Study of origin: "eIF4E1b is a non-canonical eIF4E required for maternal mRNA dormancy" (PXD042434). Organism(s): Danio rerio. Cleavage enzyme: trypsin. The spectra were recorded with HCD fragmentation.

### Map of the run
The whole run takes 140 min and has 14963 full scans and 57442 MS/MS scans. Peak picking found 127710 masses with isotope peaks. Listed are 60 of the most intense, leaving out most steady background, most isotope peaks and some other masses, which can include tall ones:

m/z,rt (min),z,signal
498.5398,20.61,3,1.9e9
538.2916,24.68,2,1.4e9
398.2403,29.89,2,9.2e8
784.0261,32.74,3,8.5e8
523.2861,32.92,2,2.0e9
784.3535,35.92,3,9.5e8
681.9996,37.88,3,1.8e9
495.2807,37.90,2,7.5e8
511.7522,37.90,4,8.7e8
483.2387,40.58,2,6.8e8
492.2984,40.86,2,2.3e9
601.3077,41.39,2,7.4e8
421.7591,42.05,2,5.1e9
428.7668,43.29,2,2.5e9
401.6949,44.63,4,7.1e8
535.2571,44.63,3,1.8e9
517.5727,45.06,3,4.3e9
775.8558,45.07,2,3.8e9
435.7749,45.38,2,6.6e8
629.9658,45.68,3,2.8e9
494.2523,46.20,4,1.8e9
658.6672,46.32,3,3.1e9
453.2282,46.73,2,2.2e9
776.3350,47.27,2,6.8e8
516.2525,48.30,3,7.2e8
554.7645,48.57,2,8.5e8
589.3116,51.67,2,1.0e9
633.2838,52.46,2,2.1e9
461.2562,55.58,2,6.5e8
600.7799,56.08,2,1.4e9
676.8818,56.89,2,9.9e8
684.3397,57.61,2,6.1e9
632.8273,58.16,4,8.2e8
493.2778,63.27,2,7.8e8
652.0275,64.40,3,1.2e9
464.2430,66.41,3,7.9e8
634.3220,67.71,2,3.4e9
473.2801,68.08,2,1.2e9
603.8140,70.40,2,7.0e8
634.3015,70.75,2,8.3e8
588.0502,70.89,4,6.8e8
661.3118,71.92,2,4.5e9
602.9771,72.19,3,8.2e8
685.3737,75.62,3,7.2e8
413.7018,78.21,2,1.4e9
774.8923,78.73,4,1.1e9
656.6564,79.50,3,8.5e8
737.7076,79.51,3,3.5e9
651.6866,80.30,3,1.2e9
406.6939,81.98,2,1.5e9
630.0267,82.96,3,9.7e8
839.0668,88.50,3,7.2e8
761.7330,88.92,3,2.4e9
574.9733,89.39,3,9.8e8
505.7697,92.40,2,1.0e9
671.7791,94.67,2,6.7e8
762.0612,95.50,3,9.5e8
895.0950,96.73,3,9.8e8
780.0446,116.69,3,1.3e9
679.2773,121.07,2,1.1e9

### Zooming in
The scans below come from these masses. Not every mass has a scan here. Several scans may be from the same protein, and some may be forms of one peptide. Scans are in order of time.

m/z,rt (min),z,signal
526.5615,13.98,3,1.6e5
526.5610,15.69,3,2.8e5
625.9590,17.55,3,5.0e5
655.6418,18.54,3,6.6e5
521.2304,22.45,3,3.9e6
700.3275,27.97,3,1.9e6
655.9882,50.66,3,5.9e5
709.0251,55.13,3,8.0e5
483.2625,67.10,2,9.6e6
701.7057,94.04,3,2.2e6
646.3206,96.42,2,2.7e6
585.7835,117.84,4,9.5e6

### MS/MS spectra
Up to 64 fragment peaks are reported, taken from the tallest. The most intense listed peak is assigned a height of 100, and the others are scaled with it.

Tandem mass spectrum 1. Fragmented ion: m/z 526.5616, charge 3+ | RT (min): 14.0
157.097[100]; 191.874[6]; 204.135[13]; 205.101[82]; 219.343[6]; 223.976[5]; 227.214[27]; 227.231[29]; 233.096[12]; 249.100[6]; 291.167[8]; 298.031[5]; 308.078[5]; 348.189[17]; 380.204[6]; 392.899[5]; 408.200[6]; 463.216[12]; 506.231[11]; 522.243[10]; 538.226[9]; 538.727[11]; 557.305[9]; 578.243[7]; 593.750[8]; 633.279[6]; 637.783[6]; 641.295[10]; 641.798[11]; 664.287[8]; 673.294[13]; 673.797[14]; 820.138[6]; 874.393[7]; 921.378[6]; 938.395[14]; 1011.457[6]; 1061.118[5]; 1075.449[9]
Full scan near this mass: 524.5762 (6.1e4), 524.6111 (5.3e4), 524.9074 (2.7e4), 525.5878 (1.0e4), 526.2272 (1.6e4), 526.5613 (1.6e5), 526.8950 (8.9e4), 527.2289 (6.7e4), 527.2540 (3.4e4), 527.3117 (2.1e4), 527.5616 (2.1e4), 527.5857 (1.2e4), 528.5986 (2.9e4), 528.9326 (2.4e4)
Ranked matches:
- TMAAQHNM[+15.9949]VDDGSGK - confident
From: Macrophage-capping protein (scinlb, A5PMZ3)
Matched peaks:
204.135	y2
205.101	a2
233.096	b2
291.167	y3
348.189	y4
408.200	internal AAQH
463.216	y5
506.231	y10-CH4SO^2+
538.226	y10^2+
538.727	y10^2+ isotope
578.243	y6
593.750	y11-NH3^2+
637.783	y12^2+
641.295	y13-CH4SO^2+
641.798	y13-CH4SO^2+ isotope
664.287	y13-H2O^2+
673.294	y13^2+
673.797	y13^2+ isotope
874.393	y9-CH4SO
938.395	y9
1011.457	y10-CH4SO
1075.449	y10

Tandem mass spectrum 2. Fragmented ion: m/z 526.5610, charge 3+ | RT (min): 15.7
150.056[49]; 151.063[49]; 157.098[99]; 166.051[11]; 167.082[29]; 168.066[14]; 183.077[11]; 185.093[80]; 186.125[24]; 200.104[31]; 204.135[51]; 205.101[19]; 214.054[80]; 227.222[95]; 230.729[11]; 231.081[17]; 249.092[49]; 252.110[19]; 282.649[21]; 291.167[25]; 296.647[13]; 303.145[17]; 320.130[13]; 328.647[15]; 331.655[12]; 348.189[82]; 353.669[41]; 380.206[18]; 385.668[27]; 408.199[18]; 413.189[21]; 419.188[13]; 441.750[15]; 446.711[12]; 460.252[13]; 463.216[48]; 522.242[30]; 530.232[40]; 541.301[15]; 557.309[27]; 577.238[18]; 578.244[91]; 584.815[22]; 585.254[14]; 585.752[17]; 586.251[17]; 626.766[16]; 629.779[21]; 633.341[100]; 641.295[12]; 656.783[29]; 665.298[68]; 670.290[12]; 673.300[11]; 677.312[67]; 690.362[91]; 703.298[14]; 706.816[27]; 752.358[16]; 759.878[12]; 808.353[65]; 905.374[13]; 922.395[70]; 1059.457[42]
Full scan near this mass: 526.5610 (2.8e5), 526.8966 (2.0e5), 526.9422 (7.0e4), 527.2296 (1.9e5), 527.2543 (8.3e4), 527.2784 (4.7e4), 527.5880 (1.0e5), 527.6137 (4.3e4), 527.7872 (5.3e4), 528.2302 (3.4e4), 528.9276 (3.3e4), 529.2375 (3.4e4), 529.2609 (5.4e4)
The same precursor as scan 1, but 2 min later. A modification may sit on another residue here, which would move the fragments between the two sites. Shared peaks include scan 1's y2, y3, y4, y5 and y6.
Ranked matches:
- TM[+15.9949]AAQHNMVDDGSGK - confident
From: Macrophage-capping protein (scinlb, A5PMZ3)
Matched peaks:
185.093	b2-CH4SO
186.125	y2-H2O
200.104	internal AQ
204.135	y2
231.081	b2-H2O
249.092	b2
252.110	internal HN
291.167	y3
320.130	b3
328.647	b6^2+
348.189	y4
385.668	b7^2+
408.199	internal AAQH
463.216	y5
530.232	y10^2+
578.244	y6
585.254	y11-H2O^2+
585.752	y11-NH3^2+
586.251	y11-NH3^2+ isotope
629.779	y12^2+
656.783	y13-NH3^2+
665.298	y13^2+
677.312	y7
808.353	y8
905.374	y9-NH3
922.395	y9
1059.457	y10

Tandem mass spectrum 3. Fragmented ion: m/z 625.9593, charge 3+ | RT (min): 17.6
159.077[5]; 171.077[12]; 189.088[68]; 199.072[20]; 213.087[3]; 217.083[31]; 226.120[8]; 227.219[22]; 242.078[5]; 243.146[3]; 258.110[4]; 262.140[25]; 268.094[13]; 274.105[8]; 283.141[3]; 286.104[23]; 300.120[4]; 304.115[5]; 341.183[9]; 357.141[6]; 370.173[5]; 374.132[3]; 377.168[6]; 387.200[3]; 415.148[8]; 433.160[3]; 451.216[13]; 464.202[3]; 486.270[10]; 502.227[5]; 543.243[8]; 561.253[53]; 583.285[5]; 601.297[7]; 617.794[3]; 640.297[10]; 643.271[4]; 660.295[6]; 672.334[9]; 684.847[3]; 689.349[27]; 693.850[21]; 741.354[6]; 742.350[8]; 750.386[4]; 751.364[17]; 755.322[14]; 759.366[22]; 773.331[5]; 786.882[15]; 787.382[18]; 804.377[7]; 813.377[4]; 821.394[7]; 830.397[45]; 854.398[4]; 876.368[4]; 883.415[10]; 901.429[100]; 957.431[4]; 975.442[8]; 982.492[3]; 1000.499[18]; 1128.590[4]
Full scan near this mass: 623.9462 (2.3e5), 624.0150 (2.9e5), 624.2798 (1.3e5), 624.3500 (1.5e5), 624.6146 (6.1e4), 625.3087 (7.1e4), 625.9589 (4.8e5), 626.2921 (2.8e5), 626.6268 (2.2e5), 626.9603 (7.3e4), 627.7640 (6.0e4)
Ranked matches:
- DTSADSGNKVPDKPSDDK - confident
From: Uncharacterized protein tgoln2 isoform X1 (tgoln2, A0ACD6B7E8)
Matched peaks:
159.077	internal SA
189.088	y3^2+
199.072	b2-H2O
213.087	internal PD
217.083	b2
243.146	internal NK
262.140	y2
274.105	internal SAD
286.104	b3-H2O
300.120	internal PSD
304.115	b3
341.183	internal PDK
357.141	b4-H2O
374.132	internal DSGN
377.168	y3
387.200	internal SGNK
415.148	internal PSDD
451.216	y8^2+
464.202	y4
543.243	y5-H2O
561.253	y5
640.297	internal PDKPSD
684.847	y13-H2O^2+
689.349	y6
693.850	y13^2+
741.354	b15-H2O^2+
751.364	y14^2+
786.882	y15^2+
787.382	y15^2+ isotope
804.377	y7
821.394	y16-H2O^2+
830.397	y16^2+
876.368	b9
883.415	y8-H2O
901.429	y8
957.431	b10-H2O
975.442	b10
982.492	y9-H2O
1000.499	y9
1128.590	y10

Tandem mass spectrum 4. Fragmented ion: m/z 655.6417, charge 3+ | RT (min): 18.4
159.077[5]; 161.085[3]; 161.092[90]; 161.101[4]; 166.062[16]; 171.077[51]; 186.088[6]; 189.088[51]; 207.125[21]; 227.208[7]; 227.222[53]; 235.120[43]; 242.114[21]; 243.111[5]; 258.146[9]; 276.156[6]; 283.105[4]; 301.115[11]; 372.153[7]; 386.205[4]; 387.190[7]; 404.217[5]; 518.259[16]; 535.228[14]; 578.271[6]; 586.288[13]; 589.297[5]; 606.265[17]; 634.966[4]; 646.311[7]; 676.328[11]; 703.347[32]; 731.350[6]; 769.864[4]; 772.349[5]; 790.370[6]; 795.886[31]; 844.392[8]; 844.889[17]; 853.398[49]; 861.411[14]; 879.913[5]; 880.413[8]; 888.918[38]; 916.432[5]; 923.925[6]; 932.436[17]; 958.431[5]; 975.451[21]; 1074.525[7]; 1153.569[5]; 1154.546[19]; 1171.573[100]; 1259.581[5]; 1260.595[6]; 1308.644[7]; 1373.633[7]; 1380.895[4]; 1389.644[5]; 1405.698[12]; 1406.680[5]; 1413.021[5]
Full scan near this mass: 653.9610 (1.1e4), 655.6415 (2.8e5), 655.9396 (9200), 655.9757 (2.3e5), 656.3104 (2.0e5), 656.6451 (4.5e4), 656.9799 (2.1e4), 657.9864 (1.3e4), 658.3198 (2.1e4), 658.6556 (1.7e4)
Ranked matches:
- TSAN[+0.9840]GQPHPVNANSANQEK - confident
From: Uncharacterized protein tgoln2 isoform X1 (tgoln2, A0ACD6B7E8)
Matched peaks:
159.077	internal SA
161.092	a2
171.077	b2-H2O
186.088	internal GQ
189.088	b2
207.125	internal PH-CO
235.120	internal PH
242.114	b3-H2O
243.111	internal NQ
258.146	y2-H2O
276.156	y2
301.115	internal N[+0.9840]GQ
372.153	internal NQE
386.205	y3-H2O
387.190	y3-NH3
404.217	y3
518.259	y4
586.288	y11^2+
589.297	y5
646.311	y12-NH3^2+
676.328	y6
703.347	y13^2+
790.370	y7
795.886	y15^2+
844.392	y8-NH3
844.889	y16-NH3^2+
853.398	y16^2+
861.411	y8
879.913	y17-H2O^2+
880.413	y17-NH3^2+
888.918	y17^2+
923.925	y18-NH3^2+
932.436	y18^2+
958.431	y9-NH3
975.451	y9
1074.525	y10
1153.569	y11-H2O
1154.546	y11-NH3
1171.573	y11
1308.644	y12
1405.698	y13

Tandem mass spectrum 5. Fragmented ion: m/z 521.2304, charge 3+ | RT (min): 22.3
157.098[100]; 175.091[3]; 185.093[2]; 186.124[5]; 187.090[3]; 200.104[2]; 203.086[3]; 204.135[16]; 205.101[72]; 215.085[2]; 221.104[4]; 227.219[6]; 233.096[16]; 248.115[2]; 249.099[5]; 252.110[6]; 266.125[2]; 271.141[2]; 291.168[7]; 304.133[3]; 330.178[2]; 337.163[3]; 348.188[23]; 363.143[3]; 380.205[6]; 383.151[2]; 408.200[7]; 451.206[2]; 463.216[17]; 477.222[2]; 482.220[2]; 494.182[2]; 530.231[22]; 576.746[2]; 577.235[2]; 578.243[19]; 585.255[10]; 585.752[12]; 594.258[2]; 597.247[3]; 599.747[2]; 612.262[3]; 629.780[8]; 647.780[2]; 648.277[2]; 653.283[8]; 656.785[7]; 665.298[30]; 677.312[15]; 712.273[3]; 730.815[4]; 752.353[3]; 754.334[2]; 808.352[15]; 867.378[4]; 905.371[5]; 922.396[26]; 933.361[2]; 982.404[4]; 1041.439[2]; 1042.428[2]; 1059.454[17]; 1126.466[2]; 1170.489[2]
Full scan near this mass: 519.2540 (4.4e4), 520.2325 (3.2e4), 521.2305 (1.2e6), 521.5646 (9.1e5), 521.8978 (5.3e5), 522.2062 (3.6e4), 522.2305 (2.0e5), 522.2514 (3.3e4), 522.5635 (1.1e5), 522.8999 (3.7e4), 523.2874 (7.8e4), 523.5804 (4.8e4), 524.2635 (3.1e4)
Relative to scan 2, the neutral mass is about 15.99 Da lighter. Recurring here: that scan's y6, y7, y8, y9, y10, y10^2+, y12^2+ and y13^2+. Shifted by that mass: scan 2's b2 to 233.096, b3 to 304.133.
Ranked matches:
- TMAAQHNMVDDGSGK - confident
From: Macrophage-capping protein (scinlb, A5PMZ3)
Matched peaks:
175.091	internal MA-CO
186.124	y2-H2O
200.104	internal AQ
203.086	internal MA
204.135	y2
205.101	a2
215.085	b2-H2O
233.096	b2
252.110	internal HN
266.125	internal QH
271.141	internal AAQ
291.168	y3
304.133	b3
330.178	y4-H2O
337.163	internal AQH
348.188	y4
383.151	internal HNM
408.200	internal AAQH
451.206	internal AQHN
463.216	y5
482.220	internal HNMV
530.231	y10^2+
578.243	y6
585.255	y11-H2O^2+
585.752	y11-NH3^2+
594.258	y11^2+
629.780	y12^2+
656.785	y13-NH3^2+
665.298	y13^2+
677.312	y7
730.815	y14^2+
754.334	b7
808.352	y8
905.371	y9-NH3
922.396	y9
1041.439	y10-H2O
1042.428	y10-NH3
1059.454	y10
1170.489	y11-NH3

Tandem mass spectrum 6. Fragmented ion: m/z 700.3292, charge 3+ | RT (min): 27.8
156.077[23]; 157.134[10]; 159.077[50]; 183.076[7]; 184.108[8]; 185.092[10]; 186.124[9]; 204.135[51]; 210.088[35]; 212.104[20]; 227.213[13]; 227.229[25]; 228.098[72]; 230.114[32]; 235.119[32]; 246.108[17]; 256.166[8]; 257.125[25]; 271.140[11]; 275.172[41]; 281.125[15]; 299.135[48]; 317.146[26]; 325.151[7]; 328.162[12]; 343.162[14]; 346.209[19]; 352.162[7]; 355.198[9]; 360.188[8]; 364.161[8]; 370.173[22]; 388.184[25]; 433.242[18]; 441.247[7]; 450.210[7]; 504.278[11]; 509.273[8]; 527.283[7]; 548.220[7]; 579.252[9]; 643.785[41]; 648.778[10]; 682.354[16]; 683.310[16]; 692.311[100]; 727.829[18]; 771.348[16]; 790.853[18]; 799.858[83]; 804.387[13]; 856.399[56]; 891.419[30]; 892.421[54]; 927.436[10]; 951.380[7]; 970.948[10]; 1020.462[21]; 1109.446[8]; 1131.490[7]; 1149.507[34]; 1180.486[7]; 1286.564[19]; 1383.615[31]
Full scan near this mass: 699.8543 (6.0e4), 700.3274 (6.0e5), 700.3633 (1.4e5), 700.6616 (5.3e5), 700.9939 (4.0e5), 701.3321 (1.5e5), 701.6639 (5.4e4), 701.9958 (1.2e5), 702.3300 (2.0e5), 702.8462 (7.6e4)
Ranked matches:
- ASSAALGSAPHEESGNEASAAGK - confident
From: Reticulon (rtn4b, Q4G5V0)
Matched peaks:
159.077	b2
186.124	y2-H2O
204.135	y2
212.104	internal SAA-H2O
228.098	b3-H2O
230.114	internal SAA
235.119	internal PH
246.108	b3
256.166	internal AAL
275.172	y3
299.135	b4-H2O
317.146	b4
346.209	y4
360.188	a5
364.161	internal PHE
370.173	b5-H2O
388.184	b5
433.242	y5
504.278	y6
643.785	y13^2+
683.310	y14-H2O^2+
692.311	y14^2+
727.829	y15^2+
771.348	y16^2+
790.853	y17-H2O^2+
799.858	y17^2+
804.387	y9
856.399	y18^2+
891.419	y10
927.436	y20^2+
970.948	y21^2+
1020.462	y11
1131.490	y12-H2O
1149.507	y12
1286.564	y13
1383.615	y14

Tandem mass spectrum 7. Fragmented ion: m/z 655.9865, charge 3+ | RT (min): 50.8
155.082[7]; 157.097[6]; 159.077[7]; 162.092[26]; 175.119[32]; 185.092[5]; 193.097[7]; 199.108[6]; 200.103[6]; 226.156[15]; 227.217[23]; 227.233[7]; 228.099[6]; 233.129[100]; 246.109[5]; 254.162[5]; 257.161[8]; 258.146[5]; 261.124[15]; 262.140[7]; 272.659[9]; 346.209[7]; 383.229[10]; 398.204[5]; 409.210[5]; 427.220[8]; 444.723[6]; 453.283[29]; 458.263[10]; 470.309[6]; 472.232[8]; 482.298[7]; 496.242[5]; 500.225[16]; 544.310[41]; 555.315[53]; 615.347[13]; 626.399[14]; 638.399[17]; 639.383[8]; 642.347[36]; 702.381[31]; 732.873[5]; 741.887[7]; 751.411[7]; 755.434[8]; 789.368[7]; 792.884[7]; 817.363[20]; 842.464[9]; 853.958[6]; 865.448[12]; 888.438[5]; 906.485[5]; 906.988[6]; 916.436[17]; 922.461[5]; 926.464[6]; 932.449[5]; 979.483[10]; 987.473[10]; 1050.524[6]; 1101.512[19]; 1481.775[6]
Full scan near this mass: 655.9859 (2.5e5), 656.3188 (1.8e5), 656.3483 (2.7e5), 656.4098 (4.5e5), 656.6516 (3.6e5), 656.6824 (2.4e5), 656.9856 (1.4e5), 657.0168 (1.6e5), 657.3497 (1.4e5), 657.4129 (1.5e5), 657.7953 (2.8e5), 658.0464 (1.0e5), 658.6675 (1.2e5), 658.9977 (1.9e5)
Ranked matches:
- SAGFHPGYVAGGYSAPTAQK - confident
From: Si:ch211-175l6.9 protein (ubn2b, A7MD64)
Matched peaks:
159.077	b2
257.161	y2-H2O
258.146	y2-NH3
272.659	y5^2+
346.209	y3
398.204	internal PTAQ
472.232	a5
500.225	b5
544.310	y5
615.347	y6
702.381	y7
789.368	a8
817.363	b8
865.448	y8
888.438	a9
916.436	b9
922.461	y9
979.483	y10
987.473	b10
1050.524	y11
1101.512	b12

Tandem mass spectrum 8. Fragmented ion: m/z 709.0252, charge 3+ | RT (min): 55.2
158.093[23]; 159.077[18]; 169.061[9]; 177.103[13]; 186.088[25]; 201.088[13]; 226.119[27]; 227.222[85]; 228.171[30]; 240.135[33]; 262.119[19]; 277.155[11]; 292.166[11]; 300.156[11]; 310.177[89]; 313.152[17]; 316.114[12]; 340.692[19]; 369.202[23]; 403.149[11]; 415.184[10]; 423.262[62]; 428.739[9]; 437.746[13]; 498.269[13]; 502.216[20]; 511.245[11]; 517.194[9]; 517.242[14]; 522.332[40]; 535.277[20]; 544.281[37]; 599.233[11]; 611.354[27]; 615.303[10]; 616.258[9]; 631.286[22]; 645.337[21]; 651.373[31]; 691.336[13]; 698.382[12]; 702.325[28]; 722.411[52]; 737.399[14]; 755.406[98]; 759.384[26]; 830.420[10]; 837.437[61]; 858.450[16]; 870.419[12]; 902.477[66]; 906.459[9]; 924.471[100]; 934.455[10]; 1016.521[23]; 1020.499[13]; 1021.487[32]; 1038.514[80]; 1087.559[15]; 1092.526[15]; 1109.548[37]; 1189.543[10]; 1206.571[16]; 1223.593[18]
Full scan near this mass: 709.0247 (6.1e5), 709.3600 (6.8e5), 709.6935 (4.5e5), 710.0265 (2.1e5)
Ranked matches:
- GTVKPQSGFNANSDAEVLYK - confident
From: Annexin (anxa5b, Q803A1)
Matched peaks:
158.093	internal NA-CO
159.077	b2
186.088	internal NA
201.088	internal AE
226.119	internal PQ
228.171	internal VK
240.135	b3-H2O
262.119	internal FN
277.155	internal LY
292.166	y2-H2O
300.156	internal AEV
310.177	y2
313.152	internal PQS
316.114	internal DAE
340.692	b7-H2O^2+
369.202	b8-H2O^2+
403.149	internal SDAE
415.184	internal DAEV
423.262	y3
511.245	y9-NH3^2+
517.242	internal PQSGF
522.332	y4
535.277	b11-H2O^2+
544.281	b11^2+
611.354	b6
631.286	internal PQSGFN
651.373	y5
698.382	b7
722.411	y6
737.399	b8-H2O
755.406	b8
837.437	y7
870.419	y16^2+
902.477	b9
906.459	y8-H2O
924.471	y8
1016.521	b10
1020.499	y9-H2O
1021.487	y9-NH3
1038.514	y9
1087.559	b11
1092.526	y10-NH3
1109.548	y10
1206.571	y11-NH3
1223.593	y11

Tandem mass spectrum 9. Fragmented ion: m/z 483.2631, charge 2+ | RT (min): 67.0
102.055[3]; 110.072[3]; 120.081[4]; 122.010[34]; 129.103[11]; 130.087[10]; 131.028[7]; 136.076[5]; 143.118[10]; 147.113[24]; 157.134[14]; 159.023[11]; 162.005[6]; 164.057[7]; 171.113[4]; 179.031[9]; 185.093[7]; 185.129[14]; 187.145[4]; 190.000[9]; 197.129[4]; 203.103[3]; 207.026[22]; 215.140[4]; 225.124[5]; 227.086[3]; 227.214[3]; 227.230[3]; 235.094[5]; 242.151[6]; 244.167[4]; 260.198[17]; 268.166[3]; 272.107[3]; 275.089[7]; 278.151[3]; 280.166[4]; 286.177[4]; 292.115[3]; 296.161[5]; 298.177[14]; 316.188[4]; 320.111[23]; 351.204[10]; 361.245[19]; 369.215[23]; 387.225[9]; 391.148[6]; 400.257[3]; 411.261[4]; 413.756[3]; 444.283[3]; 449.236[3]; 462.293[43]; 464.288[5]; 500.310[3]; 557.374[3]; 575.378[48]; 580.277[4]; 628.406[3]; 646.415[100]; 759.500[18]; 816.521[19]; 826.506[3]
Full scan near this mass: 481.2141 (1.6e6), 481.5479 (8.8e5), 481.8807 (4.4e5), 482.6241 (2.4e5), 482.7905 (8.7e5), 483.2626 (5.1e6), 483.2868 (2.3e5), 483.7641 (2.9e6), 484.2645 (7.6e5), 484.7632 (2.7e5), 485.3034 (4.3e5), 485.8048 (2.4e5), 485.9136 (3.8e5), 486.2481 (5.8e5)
Ranked matches:
- C[+45.9877]GLAITTIK - probable
From: Macrophage-capping protein (scinlb, A5PMZ3)
Matched peaks:
122.010	a1
129.103	y1-H2O
130.087	y1-NH3
143.118	internal GL-CO
147.113	y1
157.134	internal LA-CO
171.113	internal GL
179.031	a2
185.093	internal TT-H2O
185.129	internal LA
187.145	internal IT-CO
197.129	internal IT-H2O
203.103	internal TT
207.026	b2
215.140	internal IT
242.151	internal GLA
260.198	y2
268.166	internal AIT-H2O
286.177	internal AIT
292.115	a3
298.177	internal ITT-H2O
316.188	internal ITT
320.111	b3
361.245	y3
387.225	internal AITT
391.148	b4
444.283	y4-H2O
462.293	y4
575.378	y5
628.406	y6-H2O
646.415	y6
759.500	y7
816.521	y8

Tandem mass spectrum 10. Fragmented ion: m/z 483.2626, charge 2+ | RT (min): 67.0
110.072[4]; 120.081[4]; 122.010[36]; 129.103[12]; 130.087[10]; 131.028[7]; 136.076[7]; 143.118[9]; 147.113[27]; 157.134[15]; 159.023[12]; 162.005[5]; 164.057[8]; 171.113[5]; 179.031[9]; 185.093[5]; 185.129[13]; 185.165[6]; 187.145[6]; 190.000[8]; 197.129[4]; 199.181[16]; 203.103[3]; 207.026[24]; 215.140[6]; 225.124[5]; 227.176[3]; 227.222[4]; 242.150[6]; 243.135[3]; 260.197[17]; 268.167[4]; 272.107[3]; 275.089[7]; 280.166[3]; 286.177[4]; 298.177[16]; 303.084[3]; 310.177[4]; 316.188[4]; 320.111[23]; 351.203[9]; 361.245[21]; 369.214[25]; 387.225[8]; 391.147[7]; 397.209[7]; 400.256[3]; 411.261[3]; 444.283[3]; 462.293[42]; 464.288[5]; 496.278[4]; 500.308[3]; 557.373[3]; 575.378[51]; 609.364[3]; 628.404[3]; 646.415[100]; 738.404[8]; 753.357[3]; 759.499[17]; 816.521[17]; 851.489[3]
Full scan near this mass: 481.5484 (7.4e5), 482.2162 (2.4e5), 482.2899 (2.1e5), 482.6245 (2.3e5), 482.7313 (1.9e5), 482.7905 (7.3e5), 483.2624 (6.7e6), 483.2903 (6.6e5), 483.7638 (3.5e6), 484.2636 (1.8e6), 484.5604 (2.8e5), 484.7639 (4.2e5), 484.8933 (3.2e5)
Same precursor as scan 9 and at about the same time. Shared peaks include that scan's y1, y2, y3, y4, y5, y6, y7 and y8.
Ranked matches:
- C[+45.9877]GLAITTIK - probable
From: Macrophage-capping protein (scinlb, A5PMZ3)
Matched peaks:
122.010	a1
129.103	y1-H2O
130.087	y1-NH3
143.118	internal GL-CO
147.113	y1
157.134	internal LA-CO
171.113	internal GL
179.031	a2
185.093	internal TT-H2O
185.129	internal LA
187.145	internal IT-CO
197.129	internal IT-H2O
203.103	internal TT
207.026	b2
215.140	internal IT
242.150	internal GLA
260.197	y2
268.167	internal AIT-H2O
286.177	internal AIT
298.177	internal ITT-H2O
316.188	internal ITT
320.111	b3
361.245	y3
387.225	internal AITT
391.147	b4
444.283	y4-H2O
462.293	y4
575.378	y5
628.404	y6-H2O
646.415	y6
759.499	y7
816.521	y8

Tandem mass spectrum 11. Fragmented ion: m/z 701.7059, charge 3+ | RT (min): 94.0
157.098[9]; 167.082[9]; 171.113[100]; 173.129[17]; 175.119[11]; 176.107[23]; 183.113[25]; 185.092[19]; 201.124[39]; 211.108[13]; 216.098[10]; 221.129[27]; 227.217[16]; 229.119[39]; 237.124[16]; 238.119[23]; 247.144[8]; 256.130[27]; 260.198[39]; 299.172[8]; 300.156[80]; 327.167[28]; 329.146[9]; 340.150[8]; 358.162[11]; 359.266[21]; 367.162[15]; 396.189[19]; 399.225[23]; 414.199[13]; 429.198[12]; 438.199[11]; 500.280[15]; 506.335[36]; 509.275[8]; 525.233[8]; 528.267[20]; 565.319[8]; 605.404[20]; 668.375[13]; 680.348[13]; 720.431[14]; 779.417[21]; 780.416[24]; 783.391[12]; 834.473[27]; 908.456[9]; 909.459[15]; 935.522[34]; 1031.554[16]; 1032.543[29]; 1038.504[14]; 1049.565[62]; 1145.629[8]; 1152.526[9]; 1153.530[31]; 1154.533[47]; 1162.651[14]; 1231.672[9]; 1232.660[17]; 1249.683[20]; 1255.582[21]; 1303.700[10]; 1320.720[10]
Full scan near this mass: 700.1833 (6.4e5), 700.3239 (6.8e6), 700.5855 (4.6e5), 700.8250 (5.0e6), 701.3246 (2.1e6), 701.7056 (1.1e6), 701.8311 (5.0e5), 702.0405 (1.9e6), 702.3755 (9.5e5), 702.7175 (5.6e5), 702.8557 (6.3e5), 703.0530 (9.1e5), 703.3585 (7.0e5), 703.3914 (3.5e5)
Ranked matches:
- AVEVEPSAASLNTNDVFVLK - confident
From: Macrophage-capping protein (scinlb, A5PMZ3)
Matched peaks:
157.098	internal PS-CO
167.082	internal PS-H2O
171.113	b2
173.129	internal SL-CO
183.113	internal SL-H2O
185.092	internal PS
201.124	internal SL
211.108	internal VE-H2O
216.098	internal NT
229.119	internal VE
238.119	internal PSA-H2O
247.144	internal VF
256.130	internal PSA
260.198	y2
300.156	b3
327.167	internal PSAA
329.146	internal NDV
340.150	internal EVE-H2O
358.162	internal EVE
359.266	y3
399.225	b4
414.199	internal PSAAS
506.335	y4
528.267	b5
605.404	y5
720.431	y6
779.417	y15-H2O^2+
783.391	b8
834.473	y7
935.522	y8
1031.554	y9-H2O
1032.543	y9-NH3
1049.565	y9
1145.629	y10-NH3
1162.651	y10
1231.672	y11-H2O
1232.660	y11-NH3
1249.683	y11
1303.700	y12-NH3
1320.720	y12

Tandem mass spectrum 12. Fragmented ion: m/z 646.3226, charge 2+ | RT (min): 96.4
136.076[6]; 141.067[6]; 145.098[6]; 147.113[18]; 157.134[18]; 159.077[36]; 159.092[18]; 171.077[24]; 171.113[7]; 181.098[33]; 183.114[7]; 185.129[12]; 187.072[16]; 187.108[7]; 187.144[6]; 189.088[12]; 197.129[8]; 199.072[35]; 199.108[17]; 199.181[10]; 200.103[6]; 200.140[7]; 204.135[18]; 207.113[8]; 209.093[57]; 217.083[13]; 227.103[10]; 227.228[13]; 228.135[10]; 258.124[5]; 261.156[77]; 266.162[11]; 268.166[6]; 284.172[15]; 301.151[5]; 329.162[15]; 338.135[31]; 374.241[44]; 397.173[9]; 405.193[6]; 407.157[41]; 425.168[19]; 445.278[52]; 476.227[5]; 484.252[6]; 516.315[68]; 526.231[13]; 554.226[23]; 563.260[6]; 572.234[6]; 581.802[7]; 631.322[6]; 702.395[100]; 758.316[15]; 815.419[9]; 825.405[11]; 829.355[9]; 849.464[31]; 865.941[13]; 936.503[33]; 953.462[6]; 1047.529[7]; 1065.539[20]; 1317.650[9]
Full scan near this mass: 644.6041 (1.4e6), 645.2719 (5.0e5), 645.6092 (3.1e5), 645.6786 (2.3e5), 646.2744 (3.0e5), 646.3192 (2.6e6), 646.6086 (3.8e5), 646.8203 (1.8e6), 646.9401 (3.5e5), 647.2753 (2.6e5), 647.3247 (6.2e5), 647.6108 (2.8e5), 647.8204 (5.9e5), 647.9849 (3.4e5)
Ranked matches:
- EPESFWAALGGK - confident
From: Macrophage-capping protein (scinlb, A5PMZ3)
Matched peaks:
147.113	y1
157.134	internal AL-CO
159.092	imm(W)
171.113	internal LG
185.129	internal AL
187.108	y2-NH3
189.088	internal ES-CO
199.072	internal ES-H2O
199.108	a2
204.135	y2
209.093	b2-H2O
217.083	internal ES
227.103	b2
228.135	internal LGG
258.124	internal WA
261.156	y3
329.162	internal WAA
338.135	b3-H2O
374.241	y4
405.193	internal FWA
425.168	b4-H2O
445.278	y5
476.227	internal FWAA
516.315	y6
572.234	b5-H2O
581.802	y11^2+
702.395	y7
758.316	b6-H2O
829.355	b7-H2O
849.464	y8
936.503	y9
1047.529	y10-H2O
1065.539	y10

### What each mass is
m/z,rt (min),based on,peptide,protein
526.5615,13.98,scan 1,TMAAQHNM[+15.9949]VDDGSGK,scinlb
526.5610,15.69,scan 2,TM[+15.9949]AAQHNMVDDGSGK,scinlb
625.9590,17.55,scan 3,DTSADSGNKVPDKPSDDK,tgoln2
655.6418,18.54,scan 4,TSAN[+0.9840]GQPHPVNANSANQEK,tgoln2
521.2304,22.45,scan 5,TMAAQHNMVDDGSGK,scinlb
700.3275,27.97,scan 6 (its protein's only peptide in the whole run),ASSAALGSAPHEESGNEASAAGK,rtn4b (rests on one peptide)
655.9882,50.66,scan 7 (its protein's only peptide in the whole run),SAGFHPGYVAGGYSAPTAQK,ubn2b (rests on one peptide)
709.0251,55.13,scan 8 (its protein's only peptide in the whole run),GTVKPQSGFNANSDAEVLYK,anxa5b (rests on one peptide)
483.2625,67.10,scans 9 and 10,C[+45.9877]GLAITTIK,scinlb
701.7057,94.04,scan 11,AVEVEPSAASLNTNDVFVLK,scinlb
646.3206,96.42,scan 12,EPESFWAALGGK,scinlb
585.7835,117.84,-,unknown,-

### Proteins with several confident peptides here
- Scans 1, 2, 5, 9, 10, 11 and 12: 4 peptides of Macrophage-capping protein (scinlb, A5PMZ3). These scans cover residues 376-390, 522-541, 581-592 and 680-688 of its 720 residues.
- Scans 3 and 4: 2 peptides of Uncharacterized protein tgoln2 isoform X1 (tgoln2, A0ACD6B7E8). These scans cover residues 29-65 of its 612 residues.